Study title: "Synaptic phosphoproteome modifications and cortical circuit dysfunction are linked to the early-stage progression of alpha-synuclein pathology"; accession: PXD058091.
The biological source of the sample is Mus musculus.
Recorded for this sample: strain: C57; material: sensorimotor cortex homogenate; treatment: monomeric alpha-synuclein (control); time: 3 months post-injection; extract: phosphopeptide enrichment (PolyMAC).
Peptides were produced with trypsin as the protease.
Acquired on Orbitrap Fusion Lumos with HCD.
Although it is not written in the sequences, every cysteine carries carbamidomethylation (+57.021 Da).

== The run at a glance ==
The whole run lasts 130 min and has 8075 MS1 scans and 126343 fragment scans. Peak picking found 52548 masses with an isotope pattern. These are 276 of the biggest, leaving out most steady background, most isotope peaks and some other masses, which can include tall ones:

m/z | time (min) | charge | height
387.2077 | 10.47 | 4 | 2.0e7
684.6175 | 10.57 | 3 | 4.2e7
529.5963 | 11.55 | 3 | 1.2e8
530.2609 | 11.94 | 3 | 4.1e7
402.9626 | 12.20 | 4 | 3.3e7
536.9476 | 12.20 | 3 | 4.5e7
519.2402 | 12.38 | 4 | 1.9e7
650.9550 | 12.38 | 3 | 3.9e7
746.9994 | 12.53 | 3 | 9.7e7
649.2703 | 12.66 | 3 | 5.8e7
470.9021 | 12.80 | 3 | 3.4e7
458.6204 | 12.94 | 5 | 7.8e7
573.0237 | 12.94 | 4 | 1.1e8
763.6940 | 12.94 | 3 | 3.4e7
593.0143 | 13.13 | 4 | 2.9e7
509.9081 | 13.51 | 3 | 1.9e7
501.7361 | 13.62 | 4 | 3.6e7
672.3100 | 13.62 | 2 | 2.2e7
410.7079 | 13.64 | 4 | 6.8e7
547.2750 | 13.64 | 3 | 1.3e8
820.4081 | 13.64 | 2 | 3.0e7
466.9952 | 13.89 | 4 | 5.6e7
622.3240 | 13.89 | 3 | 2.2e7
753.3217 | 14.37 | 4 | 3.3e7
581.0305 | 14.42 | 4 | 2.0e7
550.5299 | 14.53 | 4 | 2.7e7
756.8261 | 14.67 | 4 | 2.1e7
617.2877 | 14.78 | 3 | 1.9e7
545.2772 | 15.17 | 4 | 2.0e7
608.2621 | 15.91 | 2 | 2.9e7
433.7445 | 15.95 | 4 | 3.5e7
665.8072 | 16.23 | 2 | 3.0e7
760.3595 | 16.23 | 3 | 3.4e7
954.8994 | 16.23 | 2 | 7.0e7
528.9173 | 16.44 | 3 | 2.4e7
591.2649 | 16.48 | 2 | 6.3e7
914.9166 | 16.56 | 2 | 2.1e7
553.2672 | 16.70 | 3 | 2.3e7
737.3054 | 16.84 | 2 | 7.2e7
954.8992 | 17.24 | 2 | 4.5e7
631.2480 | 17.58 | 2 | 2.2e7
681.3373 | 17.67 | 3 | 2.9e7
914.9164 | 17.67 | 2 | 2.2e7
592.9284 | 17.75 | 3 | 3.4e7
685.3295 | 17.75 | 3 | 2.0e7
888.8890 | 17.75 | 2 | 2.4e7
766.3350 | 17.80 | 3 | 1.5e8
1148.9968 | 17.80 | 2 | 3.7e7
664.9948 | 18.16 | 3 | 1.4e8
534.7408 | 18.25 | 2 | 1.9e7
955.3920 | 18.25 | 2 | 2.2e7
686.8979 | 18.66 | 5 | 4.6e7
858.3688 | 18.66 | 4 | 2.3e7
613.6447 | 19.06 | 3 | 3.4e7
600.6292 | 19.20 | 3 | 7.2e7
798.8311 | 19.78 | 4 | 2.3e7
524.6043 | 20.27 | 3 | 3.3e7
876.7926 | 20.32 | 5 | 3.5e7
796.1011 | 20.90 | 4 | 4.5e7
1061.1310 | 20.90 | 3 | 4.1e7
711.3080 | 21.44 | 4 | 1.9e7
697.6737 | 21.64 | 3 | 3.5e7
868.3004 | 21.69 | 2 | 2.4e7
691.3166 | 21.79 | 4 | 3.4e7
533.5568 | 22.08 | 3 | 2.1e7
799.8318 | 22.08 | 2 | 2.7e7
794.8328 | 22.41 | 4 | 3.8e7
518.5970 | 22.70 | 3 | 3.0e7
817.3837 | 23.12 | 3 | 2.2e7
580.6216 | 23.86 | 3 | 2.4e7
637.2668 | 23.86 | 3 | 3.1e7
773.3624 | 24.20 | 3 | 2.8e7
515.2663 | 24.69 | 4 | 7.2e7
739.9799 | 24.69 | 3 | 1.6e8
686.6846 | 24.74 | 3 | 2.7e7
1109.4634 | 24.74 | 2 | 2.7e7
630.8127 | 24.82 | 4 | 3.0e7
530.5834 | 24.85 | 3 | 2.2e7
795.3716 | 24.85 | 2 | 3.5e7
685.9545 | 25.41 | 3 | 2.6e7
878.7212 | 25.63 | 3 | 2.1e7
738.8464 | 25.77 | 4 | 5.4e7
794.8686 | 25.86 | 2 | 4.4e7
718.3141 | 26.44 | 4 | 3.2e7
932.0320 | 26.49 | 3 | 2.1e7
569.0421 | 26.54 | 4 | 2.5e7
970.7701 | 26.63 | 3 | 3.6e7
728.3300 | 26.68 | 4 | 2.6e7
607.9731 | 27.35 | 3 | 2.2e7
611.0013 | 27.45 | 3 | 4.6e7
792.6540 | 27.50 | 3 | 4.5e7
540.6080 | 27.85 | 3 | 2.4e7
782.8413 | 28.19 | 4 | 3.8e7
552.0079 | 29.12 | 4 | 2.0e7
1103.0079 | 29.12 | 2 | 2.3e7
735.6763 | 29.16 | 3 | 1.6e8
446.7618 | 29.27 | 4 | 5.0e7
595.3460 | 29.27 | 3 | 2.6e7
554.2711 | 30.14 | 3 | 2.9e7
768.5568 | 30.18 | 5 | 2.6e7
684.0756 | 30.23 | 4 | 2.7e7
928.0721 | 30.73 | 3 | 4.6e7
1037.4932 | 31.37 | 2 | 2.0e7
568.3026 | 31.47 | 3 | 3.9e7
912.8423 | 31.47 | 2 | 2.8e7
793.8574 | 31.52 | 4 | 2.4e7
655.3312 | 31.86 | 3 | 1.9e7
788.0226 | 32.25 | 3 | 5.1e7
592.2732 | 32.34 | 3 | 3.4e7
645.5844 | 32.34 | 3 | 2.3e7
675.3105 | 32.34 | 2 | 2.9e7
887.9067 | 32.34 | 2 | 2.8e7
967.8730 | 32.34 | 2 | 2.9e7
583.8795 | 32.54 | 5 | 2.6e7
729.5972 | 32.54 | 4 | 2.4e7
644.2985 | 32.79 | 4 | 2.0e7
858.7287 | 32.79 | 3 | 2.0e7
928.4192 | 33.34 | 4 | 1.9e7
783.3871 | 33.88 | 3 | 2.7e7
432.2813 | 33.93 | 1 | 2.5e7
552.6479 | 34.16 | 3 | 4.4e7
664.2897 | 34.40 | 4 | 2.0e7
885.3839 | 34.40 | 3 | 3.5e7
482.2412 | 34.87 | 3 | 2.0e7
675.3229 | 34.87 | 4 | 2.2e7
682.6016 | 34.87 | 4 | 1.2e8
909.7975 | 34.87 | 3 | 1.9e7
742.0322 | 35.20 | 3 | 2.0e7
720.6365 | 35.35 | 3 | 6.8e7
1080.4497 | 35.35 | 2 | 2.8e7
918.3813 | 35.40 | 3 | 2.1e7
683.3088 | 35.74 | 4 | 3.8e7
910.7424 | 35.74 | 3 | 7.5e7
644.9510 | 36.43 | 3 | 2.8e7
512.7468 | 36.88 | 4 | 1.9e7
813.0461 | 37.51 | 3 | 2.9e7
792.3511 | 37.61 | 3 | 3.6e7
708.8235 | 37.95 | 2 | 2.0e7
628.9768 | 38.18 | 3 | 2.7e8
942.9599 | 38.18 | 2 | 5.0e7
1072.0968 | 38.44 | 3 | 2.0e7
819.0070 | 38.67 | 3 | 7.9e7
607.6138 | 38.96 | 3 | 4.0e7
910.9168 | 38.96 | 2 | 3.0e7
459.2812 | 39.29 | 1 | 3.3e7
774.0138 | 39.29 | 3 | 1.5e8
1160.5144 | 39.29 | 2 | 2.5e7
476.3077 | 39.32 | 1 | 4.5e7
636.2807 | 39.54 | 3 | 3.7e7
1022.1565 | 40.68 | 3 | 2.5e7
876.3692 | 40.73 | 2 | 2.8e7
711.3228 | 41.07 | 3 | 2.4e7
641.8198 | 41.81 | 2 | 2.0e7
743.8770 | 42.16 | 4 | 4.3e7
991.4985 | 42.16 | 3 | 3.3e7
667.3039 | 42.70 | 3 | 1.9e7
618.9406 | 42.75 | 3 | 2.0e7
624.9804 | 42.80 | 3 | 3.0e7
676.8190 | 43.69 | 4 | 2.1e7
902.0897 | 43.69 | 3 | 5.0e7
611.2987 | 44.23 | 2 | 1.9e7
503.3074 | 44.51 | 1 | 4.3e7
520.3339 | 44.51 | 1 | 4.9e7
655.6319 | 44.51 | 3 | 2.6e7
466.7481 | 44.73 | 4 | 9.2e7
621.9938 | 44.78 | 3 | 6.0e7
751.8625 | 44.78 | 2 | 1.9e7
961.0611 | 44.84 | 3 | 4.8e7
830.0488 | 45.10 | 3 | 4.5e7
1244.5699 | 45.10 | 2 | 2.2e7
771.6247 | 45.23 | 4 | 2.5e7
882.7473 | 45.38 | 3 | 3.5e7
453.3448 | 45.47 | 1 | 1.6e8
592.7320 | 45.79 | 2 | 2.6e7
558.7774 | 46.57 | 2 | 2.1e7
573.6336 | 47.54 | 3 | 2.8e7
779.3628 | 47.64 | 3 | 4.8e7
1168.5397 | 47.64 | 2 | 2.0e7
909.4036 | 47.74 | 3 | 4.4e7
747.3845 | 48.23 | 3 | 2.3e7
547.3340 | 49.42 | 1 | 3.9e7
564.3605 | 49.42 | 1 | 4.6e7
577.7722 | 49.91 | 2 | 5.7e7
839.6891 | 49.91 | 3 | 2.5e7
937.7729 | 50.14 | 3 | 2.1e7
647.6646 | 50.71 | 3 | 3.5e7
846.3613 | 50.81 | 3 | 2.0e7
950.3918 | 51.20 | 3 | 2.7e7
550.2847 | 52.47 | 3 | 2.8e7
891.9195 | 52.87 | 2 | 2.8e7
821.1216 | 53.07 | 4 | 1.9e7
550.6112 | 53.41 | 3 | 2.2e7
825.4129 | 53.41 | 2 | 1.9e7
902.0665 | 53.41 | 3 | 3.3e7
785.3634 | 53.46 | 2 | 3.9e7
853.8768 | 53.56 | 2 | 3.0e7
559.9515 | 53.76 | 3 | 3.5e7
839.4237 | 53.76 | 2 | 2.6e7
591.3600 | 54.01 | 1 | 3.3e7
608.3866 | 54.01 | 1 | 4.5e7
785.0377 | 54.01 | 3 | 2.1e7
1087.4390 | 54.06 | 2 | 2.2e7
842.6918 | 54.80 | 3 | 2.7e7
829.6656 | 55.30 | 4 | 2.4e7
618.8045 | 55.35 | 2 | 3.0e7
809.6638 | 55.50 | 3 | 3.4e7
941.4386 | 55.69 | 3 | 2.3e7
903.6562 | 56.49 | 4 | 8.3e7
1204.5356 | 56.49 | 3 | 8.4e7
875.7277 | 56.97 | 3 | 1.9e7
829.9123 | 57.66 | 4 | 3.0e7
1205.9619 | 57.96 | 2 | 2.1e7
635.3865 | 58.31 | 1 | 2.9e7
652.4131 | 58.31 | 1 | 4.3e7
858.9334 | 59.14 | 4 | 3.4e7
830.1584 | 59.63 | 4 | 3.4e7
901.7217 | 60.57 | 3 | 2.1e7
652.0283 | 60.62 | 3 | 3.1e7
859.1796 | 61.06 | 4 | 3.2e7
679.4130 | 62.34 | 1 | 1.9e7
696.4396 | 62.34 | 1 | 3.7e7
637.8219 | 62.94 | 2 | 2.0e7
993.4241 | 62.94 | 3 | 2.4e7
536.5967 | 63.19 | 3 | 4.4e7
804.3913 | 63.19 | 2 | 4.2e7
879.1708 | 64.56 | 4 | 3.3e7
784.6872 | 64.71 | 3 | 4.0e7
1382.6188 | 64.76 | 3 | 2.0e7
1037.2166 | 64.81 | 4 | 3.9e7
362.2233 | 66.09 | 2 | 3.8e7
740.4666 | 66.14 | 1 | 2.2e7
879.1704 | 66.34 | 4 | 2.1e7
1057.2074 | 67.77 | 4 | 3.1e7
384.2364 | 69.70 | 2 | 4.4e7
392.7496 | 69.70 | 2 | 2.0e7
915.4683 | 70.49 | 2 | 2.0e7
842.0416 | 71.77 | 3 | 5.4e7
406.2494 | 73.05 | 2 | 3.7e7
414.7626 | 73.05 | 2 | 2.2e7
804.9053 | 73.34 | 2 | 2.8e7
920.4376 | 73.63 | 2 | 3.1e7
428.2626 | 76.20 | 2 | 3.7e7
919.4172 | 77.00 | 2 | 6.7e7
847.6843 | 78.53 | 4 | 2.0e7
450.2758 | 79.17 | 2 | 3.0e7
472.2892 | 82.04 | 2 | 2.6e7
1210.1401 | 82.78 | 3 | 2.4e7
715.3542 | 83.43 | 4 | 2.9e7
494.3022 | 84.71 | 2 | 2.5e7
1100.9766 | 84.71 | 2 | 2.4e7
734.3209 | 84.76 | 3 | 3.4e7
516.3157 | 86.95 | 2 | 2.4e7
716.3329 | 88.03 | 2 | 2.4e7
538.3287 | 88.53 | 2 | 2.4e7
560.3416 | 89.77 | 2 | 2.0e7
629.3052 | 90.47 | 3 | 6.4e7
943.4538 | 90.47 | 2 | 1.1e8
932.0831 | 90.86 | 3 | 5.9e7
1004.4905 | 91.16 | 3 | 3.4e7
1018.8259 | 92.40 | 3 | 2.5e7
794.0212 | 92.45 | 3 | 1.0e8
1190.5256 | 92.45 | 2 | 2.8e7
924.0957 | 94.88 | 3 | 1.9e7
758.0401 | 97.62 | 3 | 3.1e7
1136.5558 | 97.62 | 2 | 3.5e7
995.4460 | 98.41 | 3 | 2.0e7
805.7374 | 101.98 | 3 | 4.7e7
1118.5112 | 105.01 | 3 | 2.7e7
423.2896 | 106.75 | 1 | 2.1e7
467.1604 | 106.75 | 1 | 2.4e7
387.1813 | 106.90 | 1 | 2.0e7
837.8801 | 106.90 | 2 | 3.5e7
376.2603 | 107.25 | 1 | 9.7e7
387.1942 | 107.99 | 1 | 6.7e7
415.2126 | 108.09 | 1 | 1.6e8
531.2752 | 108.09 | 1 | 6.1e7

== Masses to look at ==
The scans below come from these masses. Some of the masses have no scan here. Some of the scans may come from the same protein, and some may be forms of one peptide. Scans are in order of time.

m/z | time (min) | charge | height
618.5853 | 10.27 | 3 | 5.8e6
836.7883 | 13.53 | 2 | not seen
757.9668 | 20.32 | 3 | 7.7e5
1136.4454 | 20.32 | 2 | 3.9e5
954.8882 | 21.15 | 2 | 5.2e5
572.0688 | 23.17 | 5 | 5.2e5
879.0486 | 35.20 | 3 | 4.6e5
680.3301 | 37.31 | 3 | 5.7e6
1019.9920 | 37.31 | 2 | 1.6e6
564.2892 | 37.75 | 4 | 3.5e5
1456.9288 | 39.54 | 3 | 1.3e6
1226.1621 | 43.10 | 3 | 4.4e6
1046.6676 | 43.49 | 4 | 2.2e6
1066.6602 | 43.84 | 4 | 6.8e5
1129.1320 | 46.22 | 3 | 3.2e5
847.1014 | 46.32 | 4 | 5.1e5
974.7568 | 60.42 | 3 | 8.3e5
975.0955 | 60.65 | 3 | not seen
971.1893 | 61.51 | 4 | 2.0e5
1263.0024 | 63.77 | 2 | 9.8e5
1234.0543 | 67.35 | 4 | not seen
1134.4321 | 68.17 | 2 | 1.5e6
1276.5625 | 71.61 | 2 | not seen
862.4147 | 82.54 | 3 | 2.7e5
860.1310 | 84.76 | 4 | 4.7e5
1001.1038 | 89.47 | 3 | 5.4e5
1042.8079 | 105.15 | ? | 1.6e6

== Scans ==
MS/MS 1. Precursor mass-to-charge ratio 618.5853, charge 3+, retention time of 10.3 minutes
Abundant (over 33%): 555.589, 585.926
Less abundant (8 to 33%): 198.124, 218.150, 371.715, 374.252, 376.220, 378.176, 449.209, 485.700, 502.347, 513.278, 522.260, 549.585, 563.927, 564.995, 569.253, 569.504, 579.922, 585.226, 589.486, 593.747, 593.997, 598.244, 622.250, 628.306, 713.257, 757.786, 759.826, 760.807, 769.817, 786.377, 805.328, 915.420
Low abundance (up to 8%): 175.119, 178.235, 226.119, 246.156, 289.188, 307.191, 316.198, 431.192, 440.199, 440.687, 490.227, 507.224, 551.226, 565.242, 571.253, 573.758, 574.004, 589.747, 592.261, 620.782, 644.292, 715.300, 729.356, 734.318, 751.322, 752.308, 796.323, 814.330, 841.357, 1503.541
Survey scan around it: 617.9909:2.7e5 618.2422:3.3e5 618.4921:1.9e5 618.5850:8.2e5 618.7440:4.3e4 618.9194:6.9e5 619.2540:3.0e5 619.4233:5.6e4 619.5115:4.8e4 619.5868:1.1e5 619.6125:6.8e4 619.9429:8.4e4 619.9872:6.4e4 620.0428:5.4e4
Fragment annotation: 218.150 y2+ | 289.188 y3+ | 376.220 y4+ | 513.278 y5+ | 628.306 y6+ | 729.356 y7+ | 786.377 y8+ | 915.420 y9+ | 522.260 y10++ | 644.292 y12++ | 449.209 y9-H2O++ | 713.257 b6-H3PO4+ | 841.357 b7-H3PO4+ | 485.700 b8-H3PO4++ | 622.250 b11-H3PO4++ | 769.817 b14-H3PO4++ | 805.328 b15-H3PO4++ | 585.926 precursor-H3PO4+++
Candidate peptides:
1) [Gln->pyro-Glu]-QCS[Phospho]KEDKEGTDHSAAK: 99%
Protein: Metabotropic glycine receptor (Gpr158, Q8C419)

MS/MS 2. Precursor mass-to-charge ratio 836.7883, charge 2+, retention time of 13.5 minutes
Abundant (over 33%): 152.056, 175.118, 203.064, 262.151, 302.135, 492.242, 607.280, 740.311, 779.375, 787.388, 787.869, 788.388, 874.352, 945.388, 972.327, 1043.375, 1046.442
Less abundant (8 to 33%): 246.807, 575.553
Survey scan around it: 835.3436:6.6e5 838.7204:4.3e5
Fragment annotation: 175.118 y1+ | 262.151 y2+ | 492.242 y4+ | 607.280 y5+ | 203.064 b2+ | 302.135 b3+ | 972.327 y8-H3PO4+ | 1043.375 y9-H3PO4+
Candidate peptides:
1) SDVETAT[Phospho]DS[Phospho]DTESR: 95%
Protein: Disks large-associated protein 2 (Dlgap2, Q8BJ42)

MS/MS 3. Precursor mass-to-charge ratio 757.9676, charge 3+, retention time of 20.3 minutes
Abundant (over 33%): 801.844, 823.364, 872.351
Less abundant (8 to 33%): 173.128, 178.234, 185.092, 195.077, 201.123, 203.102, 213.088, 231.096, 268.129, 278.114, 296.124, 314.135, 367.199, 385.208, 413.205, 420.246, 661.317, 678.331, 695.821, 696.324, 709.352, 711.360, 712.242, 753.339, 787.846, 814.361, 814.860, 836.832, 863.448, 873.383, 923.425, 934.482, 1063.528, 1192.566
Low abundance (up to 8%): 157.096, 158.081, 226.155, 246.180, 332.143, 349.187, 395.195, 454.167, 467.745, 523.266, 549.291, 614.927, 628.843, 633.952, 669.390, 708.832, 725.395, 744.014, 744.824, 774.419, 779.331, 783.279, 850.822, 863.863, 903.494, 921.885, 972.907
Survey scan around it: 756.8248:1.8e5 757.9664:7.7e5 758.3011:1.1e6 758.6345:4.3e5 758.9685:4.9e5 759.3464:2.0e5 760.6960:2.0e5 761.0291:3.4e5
Fragment annotation: 246.180 y2+ | 420.246 y4+ | 549.291 y5+ | 678.331 y6+ | 863.448 y8+ | 934.482 y9+ | 467.745 y9++ | 1063.528 y10+ | 1192.566 y11+ | 661.317 y12++ | 231.096 b2+ | 332.143 b3+ | 523.266 y10-H2O++ | 695.821 y13-H3PO4++ | 753.339 y14-H3PO4++ | 836.832 y15-H3PO4++ | 872.351 y16-H3PO4++ | 921.885 y17-H3PO4++ | 213.088 b2-H2O+ | 314.135 b3-H2O+ | 413.205 b4-H2O+ | 203.102 a2+ | 696.324 y13-H3PO4++ iso1
Candidate peptides:
1) ETTVAS[Phospho]DS[Phospho]EEEAGKEESSVK: 99%
Protein: Protein IWS1 homolog (Iws1, Q8C1D8)

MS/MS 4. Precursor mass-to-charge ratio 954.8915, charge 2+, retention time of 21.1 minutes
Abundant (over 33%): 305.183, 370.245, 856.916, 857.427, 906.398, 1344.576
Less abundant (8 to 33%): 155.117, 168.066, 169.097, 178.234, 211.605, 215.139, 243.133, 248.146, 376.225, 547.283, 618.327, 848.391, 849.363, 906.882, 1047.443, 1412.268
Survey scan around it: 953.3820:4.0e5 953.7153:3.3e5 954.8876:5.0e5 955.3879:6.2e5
Fragment annotation: 305.183 y3+ | 376.225 y4+ | 547.283 y6+ | 618.327 y7+ | 848.391 y9+ | 370.245 b4+
Candidate peptides:
1) KAAVLS[Phospho]DS[Phospho]EDDAGNASAK: 90%
Protein: Protein IWS1 homolog (Iws1, Q8C1D8)

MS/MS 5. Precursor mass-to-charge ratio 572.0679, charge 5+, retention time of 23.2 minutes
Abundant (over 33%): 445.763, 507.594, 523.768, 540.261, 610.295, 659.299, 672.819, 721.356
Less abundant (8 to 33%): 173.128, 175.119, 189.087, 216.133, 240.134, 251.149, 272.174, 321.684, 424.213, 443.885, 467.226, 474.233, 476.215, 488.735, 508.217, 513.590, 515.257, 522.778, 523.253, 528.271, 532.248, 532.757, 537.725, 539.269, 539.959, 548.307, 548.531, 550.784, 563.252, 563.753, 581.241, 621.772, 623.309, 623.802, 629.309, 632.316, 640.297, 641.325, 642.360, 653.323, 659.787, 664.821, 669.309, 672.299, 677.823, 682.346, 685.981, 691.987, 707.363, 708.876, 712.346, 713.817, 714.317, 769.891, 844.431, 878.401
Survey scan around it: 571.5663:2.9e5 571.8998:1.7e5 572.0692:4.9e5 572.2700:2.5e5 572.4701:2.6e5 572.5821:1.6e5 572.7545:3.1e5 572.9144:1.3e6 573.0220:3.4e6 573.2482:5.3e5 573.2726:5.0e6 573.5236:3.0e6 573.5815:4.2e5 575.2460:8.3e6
Fragment annotation: no ion series assigned
Candidate peptides: unidentified

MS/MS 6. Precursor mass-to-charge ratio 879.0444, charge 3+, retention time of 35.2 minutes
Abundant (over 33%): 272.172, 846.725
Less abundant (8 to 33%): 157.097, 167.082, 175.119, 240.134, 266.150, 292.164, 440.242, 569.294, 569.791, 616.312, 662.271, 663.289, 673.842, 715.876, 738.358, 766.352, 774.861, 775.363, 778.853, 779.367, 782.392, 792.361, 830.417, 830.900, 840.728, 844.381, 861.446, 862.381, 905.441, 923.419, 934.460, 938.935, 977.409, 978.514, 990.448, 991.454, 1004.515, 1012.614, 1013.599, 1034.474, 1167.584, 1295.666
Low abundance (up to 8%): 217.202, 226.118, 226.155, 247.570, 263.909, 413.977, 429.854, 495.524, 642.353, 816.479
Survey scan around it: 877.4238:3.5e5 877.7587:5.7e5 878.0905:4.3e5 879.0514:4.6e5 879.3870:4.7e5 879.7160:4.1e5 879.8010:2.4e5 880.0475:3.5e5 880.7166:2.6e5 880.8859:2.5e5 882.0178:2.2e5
Fragment annotation: 175.119 y1+ | 440.242 y8++ | 569.294 y10++ | 662.271 b6+ | 775.363 b7+ | 862.381 b8+ | 990.448 b9+ | 844.381 b8-H2O+ | 569.791 y10++ iso1 | 991.454 b9+ iso1
Candidate peptides:
1) SRSESDLSQPES[Phospho]DEEGYALSGRR: 85%
2) other: 15%
Protein: HECT-type E3 ubiquitin transferase (Herc1, E9PZP8)

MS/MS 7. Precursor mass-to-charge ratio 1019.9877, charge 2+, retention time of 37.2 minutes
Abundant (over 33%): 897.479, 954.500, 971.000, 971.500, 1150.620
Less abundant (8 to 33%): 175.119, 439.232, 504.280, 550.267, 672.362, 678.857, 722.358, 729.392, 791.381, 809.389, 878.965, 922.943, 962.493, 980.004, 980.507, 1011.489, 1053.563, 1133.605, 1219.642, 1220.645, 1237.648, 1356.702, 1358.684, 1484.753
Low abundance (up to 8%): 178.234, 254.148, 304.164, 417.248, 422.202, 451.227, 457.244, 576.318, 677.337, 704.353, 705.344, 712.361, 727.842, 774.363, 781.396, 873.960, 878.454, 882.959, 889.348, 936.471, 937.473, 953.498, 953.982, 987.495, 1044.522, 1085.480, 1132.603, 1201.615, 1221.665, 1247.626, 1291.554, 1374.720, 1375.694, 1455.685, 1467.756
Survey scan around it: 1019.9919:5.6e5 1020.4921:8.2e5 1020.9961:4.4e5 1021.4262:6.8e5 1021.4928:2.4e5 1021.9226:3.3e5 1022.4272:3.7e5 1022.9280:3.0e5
Fragment annotation: 175.119 y1+ | 304.164 y2+ | 417.248 y3+ | 504.280 y4+ | 672.362 y6+ | 729.392 y7+ | 897.479 y9+ | 954.500 y10+ | 1053.563 y11+ | 1150.620 y12+ | 727.842 y14++ | 457.244 b5+ | 722.358 b7+ | 889.348 b8+ | 1085.480 b10+ | 712.361 y7-NH3+ | 936.471 y10-H2O+ | 937.473 y10-NH3+ | 1132.603 y12-H2O+ | 1133.605 y12-NH3+ | 1219.642 y13-H3PO4+ | 1356.702 y14-H3PO4+ | 678.857 y14-H3PO4++ | 1484.753 y15-H3PO4+ | 878.454 y18-H3PO4++ | 439.232 b5-H2O+ | 704.353 b7-H2O+ | 705.344 b7-NH3+ | 791.381 b8-H3PO4+ | 987.495 b10-H3PO4+ | 1044.522 b11-H3PO4+ | 971.000 precursor-H3PO4++ | 1011.489 precursor-NH3++ | 254.148 internal-PVG | 971.500 precursor-H3PO4++ iso1 | 1220.645 y13-H3PO4+ iso1
Candidate peptides:
1) GQGTLQHS[Phospho]PVGPAGPASIER: 99%
Protein: BetaCstF-64 variant 3 (Cstf2, B3V097)

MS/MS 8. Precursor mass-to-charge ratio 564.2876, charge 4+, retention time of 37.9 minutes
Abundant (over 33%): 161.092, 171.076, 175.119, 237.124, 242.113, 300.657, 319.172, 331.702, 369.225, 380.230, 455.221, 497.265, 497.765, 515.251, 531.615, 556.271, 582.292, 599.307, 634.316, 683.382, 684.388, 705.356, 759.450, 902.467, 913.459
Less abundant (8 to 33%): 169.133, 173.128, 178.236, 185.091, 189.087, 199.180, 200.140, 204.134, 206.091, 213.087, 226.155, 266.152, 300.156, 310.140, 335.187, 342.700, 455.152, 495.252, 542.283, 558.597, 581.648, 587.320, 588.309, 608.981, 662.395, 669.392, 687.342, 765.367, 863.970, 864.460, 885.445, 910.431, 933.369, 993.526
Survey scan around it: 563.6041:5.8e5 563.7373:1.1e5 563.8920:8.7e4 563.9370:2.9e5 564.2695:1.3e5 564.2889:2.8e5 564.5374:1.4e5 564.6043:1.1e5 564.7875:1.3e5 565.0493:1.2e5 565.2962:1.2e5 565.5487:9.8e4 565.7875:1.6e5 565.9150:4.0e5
Fragment annotation: 175.119 y1+ | 369.225 y3+ | 662.395 y6+ | 331.702 y6++ | 759.450 y7+ | 380.230 y7++ | 608.981 y15+++ | 189.087 b2+ | 863.970 y15-H3PO4++ | 171.076 b2-H2O+ | 242.113 b3-H2O+ | 161.092 a2+
Candidate peptides:
1) STAAVS[Phospho]YTNYKKTPPPVPPR: 30%
2) STAAVSYTNYKKT[Phospho]PPPVPPR: 25%
3) STAAVSYT[Phospho]NYKKTPPPVPPR: 15%
4) STAAVSY[Phospho]TNYKKTPPPVPPR: 10%
5) other: 20%
These differ only in where the modification sits.
Protein: Disks large-associated protein 2 (Dlgap2, Q8BJ42), if the peptide is right

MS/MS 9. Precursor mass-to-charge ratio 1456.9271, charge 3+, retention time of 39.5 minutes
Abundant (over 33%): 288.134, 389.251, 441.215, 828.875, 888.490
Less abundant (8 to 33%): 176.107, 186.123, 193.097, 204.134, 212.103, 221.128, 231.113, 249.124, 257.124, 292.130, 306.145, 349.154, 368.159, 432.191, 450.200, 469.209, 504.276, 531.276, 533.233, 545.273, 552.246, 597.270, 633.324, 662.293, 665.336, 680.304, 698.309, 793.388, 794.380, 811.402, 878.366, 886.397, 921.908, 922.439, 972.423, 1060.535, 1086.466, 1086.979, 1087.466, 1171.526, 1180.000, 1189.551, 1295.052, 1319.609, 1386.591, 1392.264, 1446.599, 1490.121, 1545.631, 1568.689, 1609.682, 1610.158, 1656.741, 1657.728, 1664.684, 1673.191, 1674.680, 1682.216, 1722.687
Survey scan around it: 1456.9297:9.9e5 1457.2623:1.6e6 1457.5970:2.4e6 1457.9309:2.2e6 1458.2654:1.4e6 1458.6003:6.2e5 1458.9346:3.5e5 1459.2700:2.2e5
Fragment annotation: 204.134 y2+ | 389.251 y4+ | 504.276 y5+ | 633.324 y6+ | 888.490 y8+ | 1060.535 y10+ | 1087.466 y20++ | 249.124 b2+ | 306.145 b3+ | 469.209 b4+ | 597.270 b5+ | 698.309 b6+ | 811.402 b7+ | 186.123 y2-H2O+ | 878.366 y16-NH3++ | 231.113 b2-H2O+ | 288.134 b3-H2O+ | 680.304 b6-H2O+ | 793.388 b7-H2O+ | 794.380 b7-NH3+ | 922.439 b8-NH3+ | 221.128 a2+ | 441.215 a4+ | 257.124 internal-QQ | 292.130 internal-YQ | 349.154 internal-GYQ | 450.200 internal-TGYQ
Candidate peptides:
1) FTGYQTIQQQS[Phospho]SSETEGEGGNTADASS[Phospho]EEEGDRVEDGKGK: 5%
2) FTGYQTIQQQSSSETEGEGGNTADAS[Phospho]S[Phospho]EEEGDRVEDGKGK: 5%
3) FTGYQTIQQQSSS[Phospho]ETEGEGGNTADASS[Phospho]EEEGDRVEDGKGK: 5%
4) FTGYQTIQQQSS[Phospho]SETEGEGGNTADASS[Phospho]EEEGDRVEDGKGK: 5%
5) other: 80%
These differ only in where the modification sits.
Protein: Hepatoma-derived growth factor-related protein 3 (Hdgfl3, Q9JMG7), if the peptide is right

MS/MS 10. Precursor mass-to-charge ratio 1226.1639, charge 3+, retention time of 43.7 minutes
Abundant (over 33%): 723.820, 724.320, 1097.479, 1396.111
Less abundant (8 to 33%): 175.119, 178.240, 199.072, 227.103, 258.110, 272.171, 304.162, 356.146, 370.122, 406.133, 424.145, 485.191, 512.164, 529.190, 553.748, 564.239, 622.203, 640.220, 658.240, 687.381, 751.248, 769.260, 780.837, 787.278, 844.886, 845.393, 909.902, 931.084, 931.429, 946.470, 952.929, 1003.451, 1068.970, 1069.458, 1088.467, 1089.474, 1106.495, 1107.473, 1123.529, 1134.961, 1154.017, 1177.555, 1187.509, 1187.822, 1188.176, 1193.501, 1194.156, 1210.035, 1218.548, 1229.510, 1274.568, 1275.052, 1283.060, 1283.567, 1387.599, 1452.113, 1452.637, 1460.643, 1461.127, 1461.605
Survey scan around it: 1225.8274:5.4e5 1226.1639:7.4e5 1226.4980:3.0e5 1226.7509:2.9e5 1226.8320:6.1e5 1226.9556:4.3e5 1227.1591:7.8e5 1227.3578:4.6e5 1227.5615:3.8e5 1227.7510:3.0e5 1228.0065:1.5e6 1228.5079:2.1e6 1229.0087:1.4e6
Fragment annotation: no ion series assigned
Candidate peptides: no reliable match

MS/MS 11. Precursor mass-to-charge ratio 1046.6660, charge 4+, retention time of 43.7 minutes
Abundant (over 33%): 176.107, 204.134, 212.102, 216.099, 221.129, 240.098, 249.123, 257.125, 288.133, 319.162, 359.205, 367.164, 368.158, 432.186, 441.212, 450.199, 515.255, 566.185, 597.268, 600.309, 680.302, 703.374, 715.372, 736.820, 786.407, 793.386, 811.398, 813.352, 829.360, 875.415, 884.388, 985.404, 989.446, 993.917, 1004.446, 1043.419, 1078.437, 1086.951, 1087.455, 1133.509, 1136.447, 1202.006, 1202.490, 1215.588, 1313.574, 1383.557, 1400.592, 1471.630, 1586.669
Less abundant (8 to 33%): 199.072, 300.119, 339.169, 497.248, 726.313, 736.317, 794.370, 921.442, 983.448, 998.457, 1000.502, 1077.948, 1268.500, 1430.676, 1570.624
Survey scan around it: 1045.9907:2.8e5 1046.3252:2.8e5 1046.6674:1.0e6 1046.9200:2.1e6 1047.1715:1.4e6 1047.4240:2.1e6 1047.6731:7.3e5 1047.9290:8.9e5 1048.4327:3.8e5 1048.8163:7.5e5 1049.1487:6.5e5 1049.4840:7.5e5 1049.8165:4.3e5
Fragment annotation: no ion series assigned
Candidate peptides: no confident match

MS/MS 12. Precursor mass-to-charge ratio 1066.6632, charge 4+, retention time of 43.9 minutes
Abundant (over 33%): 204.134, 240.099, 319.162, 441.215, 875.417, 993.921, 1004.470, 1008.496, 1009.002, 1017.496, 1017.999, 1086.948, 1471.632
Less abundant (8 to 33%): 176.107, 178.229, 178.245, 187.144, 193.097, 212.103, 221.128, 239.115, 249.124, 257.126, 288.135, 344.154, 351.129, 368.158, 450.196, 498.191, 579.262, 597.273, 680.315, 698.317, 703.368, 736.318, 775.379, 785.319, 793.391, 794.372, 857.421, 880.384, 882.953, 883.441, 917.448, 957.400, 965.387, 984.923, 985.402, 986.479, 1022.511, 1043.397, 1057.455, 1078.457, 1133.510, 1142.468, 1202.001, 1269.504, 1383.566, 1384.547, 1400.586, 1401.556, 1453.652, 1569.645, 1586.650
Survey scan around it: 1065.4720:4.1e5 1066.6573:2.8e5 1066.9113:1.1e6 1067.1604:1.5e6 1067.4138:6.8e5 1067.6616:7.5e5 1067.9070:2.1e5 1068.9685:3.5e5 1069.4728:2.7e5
Fragment annotation: 204.134 y2+ | 319.162 y3+ | 703.368 y6+ | 875.417 y8+ | 1004.470 y9+ | 1133.510 y10+ | 249.124 b2+ | 597.273 b5+ | 698.317 b6+ | 857.421 y8-H2O+ | 785.319 y14-H3PO4++ | 288.135 b3-H2O+ | 579.262 b5-H2O+ | 680.315 b6-H2O+ | 793.391 b7-H2O+ | 794.372 b7-NH3+ | 221.128 a2+ | 450.196 internal-TGYQ
Candidate peptides:
1) FTGYQTIQQQS[Phospho]SSETEGEGGNTADAS[Phospho]S[Phospho]EEEGDRVEDGK: 10%
2) FTGYQTIQQQSS[Phospho]SETEGEGGNTADAS[Phospho]S[Phospho]EEEGDRVEDGK: 10%
3) FTGYQTIQQQSSS[Phospho]ETEGEGGNTADAS[Phospho]S[Phospho]EEEGDRVEDGK: 10%
4) FTGYQTIQQQSSSET[Phospho]EGEGGNTADAS[Phospho]S[Phospho]EEEGDRVEDGK: 5%
5) other: 65%
These differ only in where the modification sits.
Protein: Hepatoma-derived growth factor-related protein 3 (Hdgfl3, Q9JMG7), if the peptide is right

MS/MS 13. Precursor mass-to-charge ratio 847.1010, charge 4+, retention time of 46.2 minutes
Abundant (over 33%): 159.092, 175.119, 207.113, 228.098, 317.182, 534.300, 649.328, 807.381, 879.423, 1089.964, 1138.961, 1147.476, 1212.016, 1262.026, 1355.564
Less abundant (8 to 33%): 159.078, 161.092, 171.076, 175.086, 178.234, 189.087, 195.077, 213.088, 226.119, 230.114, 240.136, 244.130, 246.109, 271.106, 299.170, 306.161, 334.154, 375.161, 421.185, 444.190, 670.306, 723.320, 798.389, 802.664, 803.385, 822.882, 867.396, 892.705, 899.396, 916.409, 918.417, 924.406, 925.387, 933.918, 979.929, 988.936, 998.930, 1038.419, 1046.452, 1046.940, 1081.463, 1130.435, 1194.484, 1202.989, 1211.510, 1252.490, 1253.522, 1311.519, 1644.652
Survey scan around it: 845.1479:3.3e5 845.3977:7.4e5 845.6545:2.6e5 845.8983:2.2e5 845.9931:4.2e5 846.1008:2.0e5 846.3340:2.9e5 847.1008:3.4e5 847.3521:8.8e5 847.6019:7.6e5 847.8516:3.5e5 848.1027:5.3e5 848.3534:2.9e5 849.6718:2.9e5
Fragment annotation: 175.119 y1+ | 534.300 y5+ | 649.328 y6+ | 879.423 y8+ | 1138.961 y19++ | 189.087 b2+ | 246.109 b3+ | 867.396 y15-H3PO4++ | 924.406 y16-H3PO4++ | 988.936 y17-H3PO4++ | 1046.452 y18-H3PO4++ | 1089.964 y19-H3PO4++ | 1130.435 y19-NH3++ | 1211.510 y21-H3PO4++ | 1262.026 y22-H3PO4++ | 171.076 b2-H2O+ | 228.098 b3-H2O+ | 1147.476 b20-H3PO4++ | 161.092 a2+ | 159.078 internal-TG | 226.119 internal-GVS-H2O | 230.114 internal-TQ | 244.130 internal-GVS | 306.161 internal-FW-CO | 334.154 internal-FW | 421.185 internal-SFW | 159.092 imm(W) | 1212.016 y21-H3PO4++ iso1
Candidate peptides:
1) STGVSFWTQDSDENEQERQS[Phospho]DTEDGSSKR: 98%
Protein: Protein phosphatase 1 regulatory subunit 12A (Ppp1r12a, Q9DBR7)

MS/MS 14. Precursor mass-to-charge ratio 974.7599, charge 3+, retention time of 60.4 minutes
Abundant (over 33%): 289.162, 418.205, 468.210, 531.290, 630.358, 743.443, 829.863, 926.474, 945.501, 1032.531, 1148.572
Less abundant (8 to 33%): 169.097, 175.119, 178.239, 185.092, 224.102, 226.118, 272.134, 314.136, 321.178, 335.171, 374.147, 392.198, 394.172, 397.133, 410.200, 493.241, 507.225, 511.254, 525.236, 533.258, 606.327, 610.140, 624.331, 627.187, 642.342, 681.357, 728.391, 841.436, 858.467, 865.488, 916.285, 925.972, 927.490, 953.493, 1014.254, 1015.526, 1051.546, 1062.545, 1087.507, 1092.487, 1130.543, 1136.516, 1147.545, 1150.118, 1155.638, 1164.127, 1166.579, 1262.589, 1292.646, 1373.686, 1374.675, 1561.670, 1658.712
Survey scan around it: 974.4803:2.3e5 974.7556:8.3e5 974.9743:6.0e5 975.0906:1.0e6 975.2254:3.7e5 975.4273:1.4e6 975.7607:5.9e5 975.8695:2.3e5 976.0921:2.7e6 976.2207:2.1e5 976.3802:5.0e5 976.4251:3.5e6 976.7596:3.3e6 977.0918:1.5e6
Fragment annotation: 175.119 y1+ | 289.162 y2+ | 418.205 y3+ | 531.290 y4+ | 630.358 y5+ | 743.443 y6+ | 858.467 y7+ | 945.501 y8+ | 1032.531 y9+ | 1262.589 y11+ | 642.342 b7+ | 1051.546 b12+ | 1166.579 b13+ | 272.134 y2-NH3+ | 841.436 y7-NH3+ | 927.490 y8-H2O+ | 1130.543 y10-NH3+ | 1561.670 y14-H3PO4+ | 1658.712 y15-H3PO4+ | 829.863 y15-H3PO4++ | 624.331 b7-H2O+ | 681.357 b8-H2O+ | 1148.572 b13-H2O+ | 185.092 internal-PS | 314.136 internal-PTD | 468.210 internal-PGPTD | 610.140 internal-PDS[Phospho]DD
Candidate peptides:
1) LTGPSSVGPGPTDPDS[Phospho]DDDSSDLVIENR: 99%
Protein: Partitioning defective 6 homolog alpha (Pard6a, Q9Z101)

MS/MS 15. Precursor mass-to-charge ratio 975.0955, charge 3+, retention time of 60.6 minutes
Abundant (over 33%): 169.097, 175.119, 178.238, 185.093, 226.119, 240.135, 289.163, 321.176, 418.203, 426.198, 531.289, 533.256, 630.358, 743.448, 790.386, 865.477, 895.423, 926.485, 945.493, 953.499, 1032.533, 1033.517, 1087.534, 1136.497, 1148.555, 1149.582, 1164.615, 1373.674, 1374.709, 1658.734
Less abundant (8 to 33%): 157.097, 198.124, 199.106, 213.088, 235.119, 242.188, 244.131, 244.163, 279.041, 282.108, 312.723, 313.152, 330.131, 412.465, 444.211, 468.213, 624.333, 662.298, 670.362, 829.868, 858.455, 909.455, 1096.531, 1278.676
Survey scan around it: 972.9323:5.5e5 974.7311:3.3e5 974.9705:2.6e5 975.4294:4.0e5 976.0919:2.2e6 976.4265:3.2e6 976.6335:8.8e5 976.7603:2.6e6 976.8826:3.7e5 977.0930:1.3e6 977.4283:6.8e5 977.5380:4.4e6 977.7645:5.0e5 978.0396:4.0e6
Fragment annotation: 175.119 y1+ | 289.163 y2+ | 418.203 y3+ | 531.289 y4+ | 630.358 y5+ | 743.448 y6+ | 945.493 y8+ | 1032.533 y9+ | 1658.734 y15-H3PO4+ | 829.868 y15-H3PO4++ | 624.333 b7-H2O+ | 1033.517 b12-H2O+ | 1148.555 b13-H2O+ | 244.163 a3+ | 226.119 internal-SVG-H2O | 244.131 internal-SVG | 468.213 internal-PGPTD
Candidate peptides:
1) LTGPSSVGPGPTDPDS[Phospho]DDDSSDLVIENR selected as M+1: 70%
2) LTGPSS[Phospho]VGPGPTDPDSDDDSSDLVIENR selected as M+1: 5%
3) LTGPS[Phospho]SVGPGPTDPDSDDDSSDLVIENR selected as M+1: 5%
4) other: 20%
These differ only in where the modification sits.
Protein: Partitioning defective 6 homolog alpha (Pard6a, Q9Z101), if the peptide is right

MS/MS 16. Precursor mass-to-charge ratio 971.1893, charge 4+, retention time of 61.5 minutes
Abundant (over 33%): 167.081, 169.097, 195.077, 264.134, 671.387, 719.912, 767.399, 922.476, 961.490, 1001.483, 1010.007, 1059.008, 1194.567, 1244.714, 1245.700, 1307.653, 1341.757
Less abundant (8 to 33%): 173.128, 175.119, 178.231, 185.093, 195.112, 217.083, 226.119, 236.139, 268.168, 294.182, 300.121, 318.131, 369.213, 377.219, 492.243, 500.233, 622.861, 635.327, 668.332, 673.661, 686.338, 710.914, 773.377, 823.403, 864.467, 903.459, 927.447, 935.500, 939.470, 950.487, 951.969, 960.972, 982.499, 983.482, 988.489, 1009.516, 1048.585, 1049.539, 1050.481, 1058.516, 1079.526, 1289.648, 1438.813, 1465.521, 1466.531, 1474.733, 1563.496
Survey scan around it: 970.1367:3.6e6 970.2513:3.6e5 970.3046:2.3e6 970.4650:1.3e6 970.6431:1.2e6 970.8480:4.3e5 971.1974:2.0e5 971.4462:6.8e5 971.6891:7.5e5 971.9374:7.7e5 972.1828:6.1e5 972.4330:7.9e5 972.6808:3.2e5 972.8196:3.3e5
Fragment annotation: 864.467 y7+ | 935.500 y8+ | 1048.585 y9+ | 1244.714 y11+ | 622.861 y11++ | 1341.757 y12+ | 671.387 y12++ | 1438.813 y13+ | 719.912 y13++ | 823.403 b8+ | 710.914 y13-H2O++ | 294.182 internal-PPV
Candidate peptides:
1) LAPPVSEEEDEEEEEEEDDNEPPPVIAPRPEHTK: 60%
2) other: 40%
Protein: Serine/threonine-protein kinase PAK 3 (Pak3, Q61036), if the peptide is right

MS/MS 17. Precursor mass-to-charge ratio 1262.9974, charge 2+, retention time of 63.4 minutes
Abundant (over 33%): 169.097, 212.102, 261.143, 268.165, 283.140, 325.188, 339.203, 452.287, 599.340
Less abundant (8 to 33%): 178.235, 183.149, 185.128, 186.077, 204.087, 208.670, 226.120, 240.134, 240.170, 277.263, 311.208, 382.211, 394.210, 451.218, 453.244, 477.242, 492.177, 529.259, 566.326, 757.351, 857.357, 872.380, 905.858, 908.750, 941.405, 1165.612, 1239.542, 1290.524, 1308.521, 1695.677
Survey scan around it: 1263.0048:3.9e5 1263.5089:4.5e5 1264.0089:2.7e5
Fragment annotation: 261.143 y2+ | 599.340 y6+ | 529.259 b5+ | 757.351 b8+ | 872.380 b9+ | 240.134 b2-H2O+ | 941.405 b10-H3PO4+ | 268.165 internal-PAV | 283.140 internal-NPA | 325.188 internal-PIN | 339.203 internal-PAVA | 382.211 internal-NPAV | 452.287 internal-PAVAL
Candidate peptides:
1) EKEAAGGNDS[Phospho]S[Phospho]GATS[Phospho]PINPAVALE: 35%
2) EKEAAGGNDS[Phospho]SGAT[Phospho]S[Phospho]PINPAVALE: 25%
3) EKEAAGGNDSS[Phospho]GAT[Phospho]S[Phospho]PINPAVALE: 20%
4) EKEAAGGNDS[Phospho]S[Phospho]GAT[Phospho]SPINPAVALE: 5%
These differ only in where the modification sits.
Protein: Neural cell adhesion molecule L1 (L1cam, P11627)

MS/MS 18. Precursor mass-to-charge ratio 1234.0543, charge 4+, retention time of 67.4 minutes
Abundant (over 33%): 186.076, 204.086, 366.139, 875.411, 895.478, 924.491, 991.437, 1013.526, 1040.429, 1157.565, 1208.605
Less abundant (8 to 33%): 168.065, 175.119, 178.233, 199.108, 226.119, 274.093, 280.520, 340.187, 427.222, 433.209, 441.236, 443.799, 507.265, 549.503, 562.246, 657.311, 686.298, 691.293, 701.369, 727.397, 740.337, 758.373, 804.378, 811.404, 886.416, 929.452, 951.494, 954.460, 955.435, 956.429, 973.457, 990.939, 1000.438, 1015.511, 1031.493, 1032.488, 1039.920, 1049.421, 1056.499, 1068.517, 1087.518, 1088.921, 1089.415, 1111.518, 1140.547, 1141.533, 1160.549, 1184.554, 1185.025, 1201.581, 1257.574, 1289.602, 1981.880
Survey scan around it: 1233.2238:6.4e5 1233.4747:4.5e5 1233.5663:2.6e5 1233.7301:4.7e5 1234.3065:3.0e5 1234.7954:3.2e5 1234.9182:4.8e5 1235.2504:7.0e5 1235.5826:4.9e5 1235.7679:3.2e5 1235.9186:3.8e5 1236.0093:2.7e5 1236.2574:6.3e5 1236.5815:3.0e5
Fragment annotation: no ion series assigned
Candidate peptides: no confident match

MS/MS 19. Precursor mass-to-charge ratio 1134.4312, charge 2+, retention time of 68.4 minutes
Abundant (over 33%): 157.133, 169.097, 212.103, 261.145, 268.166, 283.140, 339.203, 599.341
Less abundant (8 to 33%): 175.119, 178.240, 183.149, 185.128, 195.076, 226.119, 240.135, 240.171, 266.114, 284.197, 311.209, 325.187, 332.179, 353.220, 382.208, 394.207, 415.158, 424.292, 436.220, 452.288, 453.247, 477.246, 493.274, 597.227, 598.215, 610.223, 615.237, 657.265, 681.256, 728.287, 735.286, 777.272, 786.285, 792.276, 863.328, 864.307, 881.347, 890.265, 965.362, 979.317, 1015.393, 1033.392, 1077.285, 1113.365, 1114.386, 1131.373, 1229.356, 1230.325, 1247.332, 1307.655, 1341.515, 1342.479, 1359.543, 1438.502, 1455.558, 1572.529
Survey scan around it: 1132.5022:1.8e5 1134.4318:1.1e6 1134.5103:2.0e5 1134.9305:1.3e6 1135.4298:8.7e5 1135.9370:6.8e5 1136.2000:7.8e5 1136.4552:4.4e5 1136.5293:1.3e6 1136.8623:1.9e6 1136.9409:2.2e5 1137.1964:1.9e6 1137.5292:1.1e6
Fragment annotation: 261.145 y2+ | 332.179 y3+ | 599.341 y6+ | 615.237 b7+ | 1077.285 b11+ | 597.227 b7-H2O+ | 598.215 b7-NH3+ | 979.317 b11-H3PO4+
Candidate peptides:
1) EAAGGNDS[Phospho]S[Phospho]GATS[Phospho]PINPAVALE: 45%
2) EAAGGNDS[Phospho]SGAT[Phospho]S[Phospho]PINPAVALE: 5%
3) other: 50%
These differ only in where the modification sits.
Protein: Neural cell adhesion molecule L1 (L1cam, P11627), if the peptide is right

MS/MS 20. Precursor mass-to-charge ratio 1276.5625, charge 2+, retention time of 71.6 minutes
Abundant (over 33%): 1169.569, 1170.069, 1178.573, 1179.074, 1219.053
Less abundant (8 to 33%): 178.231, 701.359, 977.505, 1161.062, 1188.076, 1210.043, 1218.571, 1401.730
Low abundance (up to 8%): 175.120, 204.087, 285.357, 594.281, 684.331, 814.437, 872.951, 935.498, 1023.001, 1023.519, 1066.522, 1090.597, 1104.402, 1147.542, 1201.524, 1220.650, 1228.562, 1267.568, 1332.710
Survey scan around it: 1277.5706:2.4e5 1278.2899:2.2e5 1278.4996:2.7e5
Fragment annotation: 175.120 y1+ | 701.359 y6+ | 814.437 y7+ | 977.505 y8+ | 1090.597 y9+ | 1332.710 y11+ | 684.331 y6-NH3+ | 1401.730 y12-H3PO4+ | 1023.001 y18-H3PO4++ | 1267.568 precursor-H2O++
Candidate peptides:
1) QNS[Phospho]ATERADS[Phospho]IEIYIPEAQTR: 60%
2) QNSAT[Phospho]ERADS[Phospho]IEIYIPEAQTR: 25%
3) other: 15%
These differ only in where the modification sits.
Protein: Disks large-associated protein 2 (Dlgap2, Q8BJ42)

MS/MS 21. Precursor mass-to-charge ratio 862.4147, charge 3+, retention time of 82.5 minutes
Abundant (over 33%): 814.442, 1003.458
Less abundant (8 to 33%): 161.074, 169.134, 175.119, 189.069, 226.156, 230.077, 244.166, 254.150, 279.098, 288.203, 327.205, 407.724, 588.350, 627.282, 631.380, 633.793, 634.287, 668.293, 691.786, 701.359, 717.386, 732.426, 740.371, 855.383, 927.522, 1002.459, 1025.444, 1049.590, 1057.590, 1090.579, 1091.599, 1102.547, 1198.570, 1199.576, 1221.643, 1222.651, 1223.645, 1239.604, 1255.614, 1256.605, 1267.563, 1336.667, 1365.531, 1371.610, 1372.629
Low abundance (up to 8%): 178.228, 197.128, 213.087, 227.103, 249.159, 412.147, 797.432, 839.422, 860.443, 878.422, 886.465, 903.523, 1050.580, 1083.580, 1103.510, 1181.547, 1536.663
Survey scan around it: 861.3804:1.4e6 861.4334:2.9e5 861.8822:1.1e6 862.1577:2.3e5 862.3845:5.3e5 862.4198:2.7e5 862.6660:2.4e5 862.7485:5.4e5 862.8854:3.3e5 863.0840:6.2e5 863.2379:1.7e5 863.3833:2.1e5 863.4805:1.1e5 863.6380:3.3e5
Fragment annotation: 288.203 y2+ | 588.350 y5+ | 717.386 y6+ | 814.442 y7+ | 407.724 y7++ | 927.522 y8+ | 1090.579 y9+ | 691.786 b12++ | 1365.531 b12-NH3+
Candidate peptides:
1) QNS[Phospho]ATERADSIEIYIPEAQTRL: 55%
2) QNSATERADS[Phospho]IEIYIPEAQTRL: 20%
3) QNSAT[Phospho]ERADSIEIYIPEAQTRL: 15%
These differ only in where the modification sits.
Protein: Disks large-associated protein 2 (Dlgap2, Q8BJ42)

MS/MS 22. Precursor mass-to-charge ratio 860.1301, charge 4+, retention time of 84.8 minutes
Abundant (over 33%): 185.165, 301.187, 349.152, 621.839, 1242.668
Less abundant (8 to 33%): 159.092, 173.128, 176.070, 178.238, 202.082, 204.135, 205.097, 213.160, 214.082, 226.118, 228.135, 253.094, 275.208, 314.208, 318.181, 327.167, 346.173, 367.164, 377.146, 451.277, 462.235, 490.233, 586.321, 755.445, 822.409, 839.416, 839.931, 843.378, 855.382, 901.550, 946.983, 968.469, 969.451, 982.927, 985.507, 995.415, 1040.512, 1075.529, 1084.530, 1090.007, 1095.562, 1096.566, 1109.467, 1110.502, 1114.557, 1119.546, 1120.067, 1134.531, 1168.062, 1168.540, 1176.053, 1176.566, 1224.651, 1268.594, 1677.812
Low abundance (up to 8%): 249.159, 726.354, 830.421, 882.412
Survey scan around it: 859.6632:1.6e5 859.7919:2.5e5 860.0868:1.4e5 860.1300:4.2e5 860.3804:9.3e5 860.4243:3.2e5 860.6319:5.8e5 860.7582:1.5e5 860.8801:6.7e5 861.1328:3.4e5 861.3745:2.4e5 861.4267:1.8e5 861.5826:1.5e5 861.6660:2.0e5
Fragment annotation: 275.208 y2+ | 901.550 y7+ | 451.277 y7++ | 301.187 y7+++ | 1242.668 y10+ | 621.839 y10++ | 1224.651 y10-H2O+ | 1075.529 y18-H3PO4++ | 214.082 b3-H3PO4+ | 377.146 b4-H3PO4+ | 490.233 b5-H3PO4+ | 159.092 imm(W)
Candidate peptides:
1) S[Phospho]GSYLNSSINSAWS[Phospho]EHSLDPEDIRDELKK: 20%
2) SGS[Phospho]YLNSSINSAWS[Phospho]EHSLDPEDIRDELKK: 20%
3) SGS[Phospho]YLNSSINSAWSEHS[Phospho]LDPEDIRDELKK: 10%
4) S[Phospho]GSYLNSSINSAWSEHS[Phospho]LDPEDIRDELKK: 10%
5) other: 40%
These differ only in where the modification sits.
Protein: Metabotropic glycine receptor (Gpr158, Q8C419), if the peptide is right

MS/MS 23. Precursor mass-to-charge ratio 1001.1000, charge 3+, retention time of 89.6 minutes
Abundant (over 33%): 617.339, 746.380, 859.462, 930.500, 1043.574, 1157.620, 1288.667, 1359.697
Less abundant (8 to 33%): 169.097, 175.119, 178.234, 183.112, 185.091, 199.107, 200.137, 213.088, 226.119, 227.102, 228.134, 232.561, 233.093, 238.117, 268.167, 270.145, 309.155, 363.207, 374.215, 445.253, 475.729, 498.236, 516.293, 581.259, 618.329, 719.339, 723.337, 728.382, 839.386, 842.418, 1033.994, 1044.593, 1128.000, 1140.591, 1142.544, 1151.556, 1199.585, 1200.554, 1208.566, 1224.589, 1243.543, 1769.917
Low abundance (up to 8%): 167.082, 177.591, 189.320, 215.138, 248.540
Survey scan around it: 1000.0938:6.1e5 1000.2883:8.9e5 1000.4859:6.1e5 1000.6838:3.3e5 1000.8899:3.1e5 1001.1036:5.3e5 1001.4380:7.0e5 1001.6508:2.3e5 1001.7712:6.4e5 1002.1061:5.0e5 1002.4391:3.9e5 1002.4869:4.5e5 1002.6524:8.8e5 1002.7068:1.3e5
Fragment annotation: 175.119 y1+ | 374.215 y3+ | 445.253 y4+ | 516.293 y5+ | 617.339 y6+ | 746.380 y7+ | 859.462 y8+ | 930.500 y9+ | 1043.574 y10+ | 1157.620 y11+ | 1288.667 y12+ | 1359.697 y13+ | 228.134 b3+ | 1140.591 y11-NH3+ | 200.137 a3+
Candidate peptides:
1) GGLYNS[Phospho]MDS[Phospho]LDSNKAMNLALETAAAQR: 35%
2) GGLYNS[Phospho]MDSLDS[Phospho]NKAMNLALETAAAQR: 30%
3) GGLYNSMDS[Phospho]LDS[Phospho]NKAMNLALETAAAQR: 15%
4) GGLY[Phospho]NS[Phospho]MDSLDSNKAMNLALETAAAQR: 5%
5) other: 15%
These differ only in where the modification sits.
Protein: Disks large-associated protein 2 (Dlgap2, Q8BJ42)

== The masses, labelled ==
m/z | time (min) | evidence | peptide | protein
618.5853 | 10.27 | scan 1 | [Gln->pyro-Glu]-QCS[Phospho]KEDKEGTDHSAAK | Gpr158
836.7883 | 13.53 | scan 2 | SDVETAT[Phospho]DS[Phospho]DTESR | Dlgap2
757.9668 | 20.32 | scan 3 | ETTVAS[Phospho]DS[Phospho]EEEAGKEESSVK | Iws1
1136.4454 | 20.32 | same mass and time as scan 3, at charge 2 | ETTVAS[Phospho]DS[Phospho]EEEAGKEESSVK | Iws1
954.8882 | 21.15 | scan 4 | KAAVLS[Phospho]DS[Phospho]EDDAGNASAK | Iws1
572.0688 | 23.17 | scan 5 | unlabelled | -
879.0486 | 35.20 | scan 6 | SRSESDLSQPES[Phospho]DEEGYALSGRR | Herc1
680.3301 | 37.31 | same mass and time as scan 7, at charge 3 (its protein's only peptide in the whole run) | GQGTLQHS[Phospho]PVGPAGPASIER | Cstf2 (rests on one peptide)
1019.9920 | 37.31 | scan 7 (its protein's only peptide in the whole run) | GQGTLQHS[Phospho]PVGPAGPASIER | Cstf2 (rests on one peptide)
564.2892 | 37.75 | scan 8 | STAAVS[Phospho]YTNYKKTPPPVPPR (only a guess) | Dlgap2, if the peptide is right
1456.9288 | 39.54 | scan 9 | FTGYQTIQQQS[Phospho]SSETEGEGGNTADASS[Phospho]EEEGDRVEDGKGK (only a guess) | Hdgfl3, if the peptide is right
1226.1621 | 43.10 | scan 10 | unlabelled | -
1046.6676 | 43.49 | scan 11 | unlabelled | -
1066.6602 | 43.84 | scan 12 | FTGYQTIQQQS[Phospho]SSETEGEGGNTADAS[Phospho]S[Phospho]EEEGDRVEDGK (only a guess) | Hdgfl3, if the peptide is right
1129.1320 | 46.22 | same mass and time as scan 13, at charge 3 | STGVSFWTQDSDENEQERQS[Phospho]DTEDGSSKR | Ppp1r12a
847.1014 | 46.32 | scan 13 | STGVSFWTQDSDENEQERQS[Phospho]DTEDGSSKR | Ppp1r12a
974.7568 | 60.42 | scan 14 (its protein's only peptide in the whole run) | LTGPSSVGPGPTDPDS[Phospho]DDDSSDLVIENR | Pard6a (rests on one peptide)
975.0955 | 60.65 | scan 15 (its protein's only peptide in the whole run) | LTGPSSVGPGPTDPDS[Phospho]DDDSSDLVIENR selected as M+1 (uncertain) | Pard6a, if the peptide is right (rests on one peptide)
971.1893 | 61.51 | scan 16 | LAPPVSEEEDEEEEEEEDDNEPPPVIAPRPEHTK (uncertain) | Pak3, if the peptide is right
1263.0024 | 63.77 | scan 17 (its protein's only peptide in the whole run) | EKEAAGGNDS[Phospho]S[Phospho]GATS[Phospho]PINPAVALE (site uncertain) | L1cam (rests on one peptide)
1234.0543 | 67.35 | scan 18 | unlabelled | -
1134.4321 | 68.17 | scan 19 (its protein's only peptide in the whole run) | EAAGGNDS[Phospho]S[Phospho]GATS[Phospho]PINPAVALE (only a guess) | L1cam, if the peptide is right (rests on one peptide)
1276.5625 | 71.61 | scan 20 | QNS[Phospho]ATERADS[Phospho]IEIYIPEAQTR (site uncertain) | Dlgap2
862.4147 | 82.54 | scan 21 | QNS[Phospho]ATERADSIEIYIPEAQTRL (site uncertain) | Dlgap2
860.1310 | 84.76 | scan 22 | S[Phospho]GSYLNSSINSAWS[Phospho]EHSLDPEDIRDELKK (only a guess) | Gpr158, if the peptide is right
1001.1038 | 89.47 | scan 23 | GGLYNS[Phospho]MDS[Phospho]LDSNKAMNLALETAAAQR (site uncertain) | Dlgap2
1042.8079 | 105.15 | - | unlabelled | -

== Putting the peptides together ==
- Scans 2, 20, 21 and 23: 4 peptides of Disks large-associated protein 2 (Dlgap2, Q8BJ42). These scans cover residues 662-688, 737-750 and 1038-1059 of its 1059 residues. Scan 8 may belong here too.
- Scans 3 and 4: 2 peptides of Protein IWS1 homolog (Iws1, Q8C1D8). These scans cover residues 338-355 and 379-398 of its 766 residues.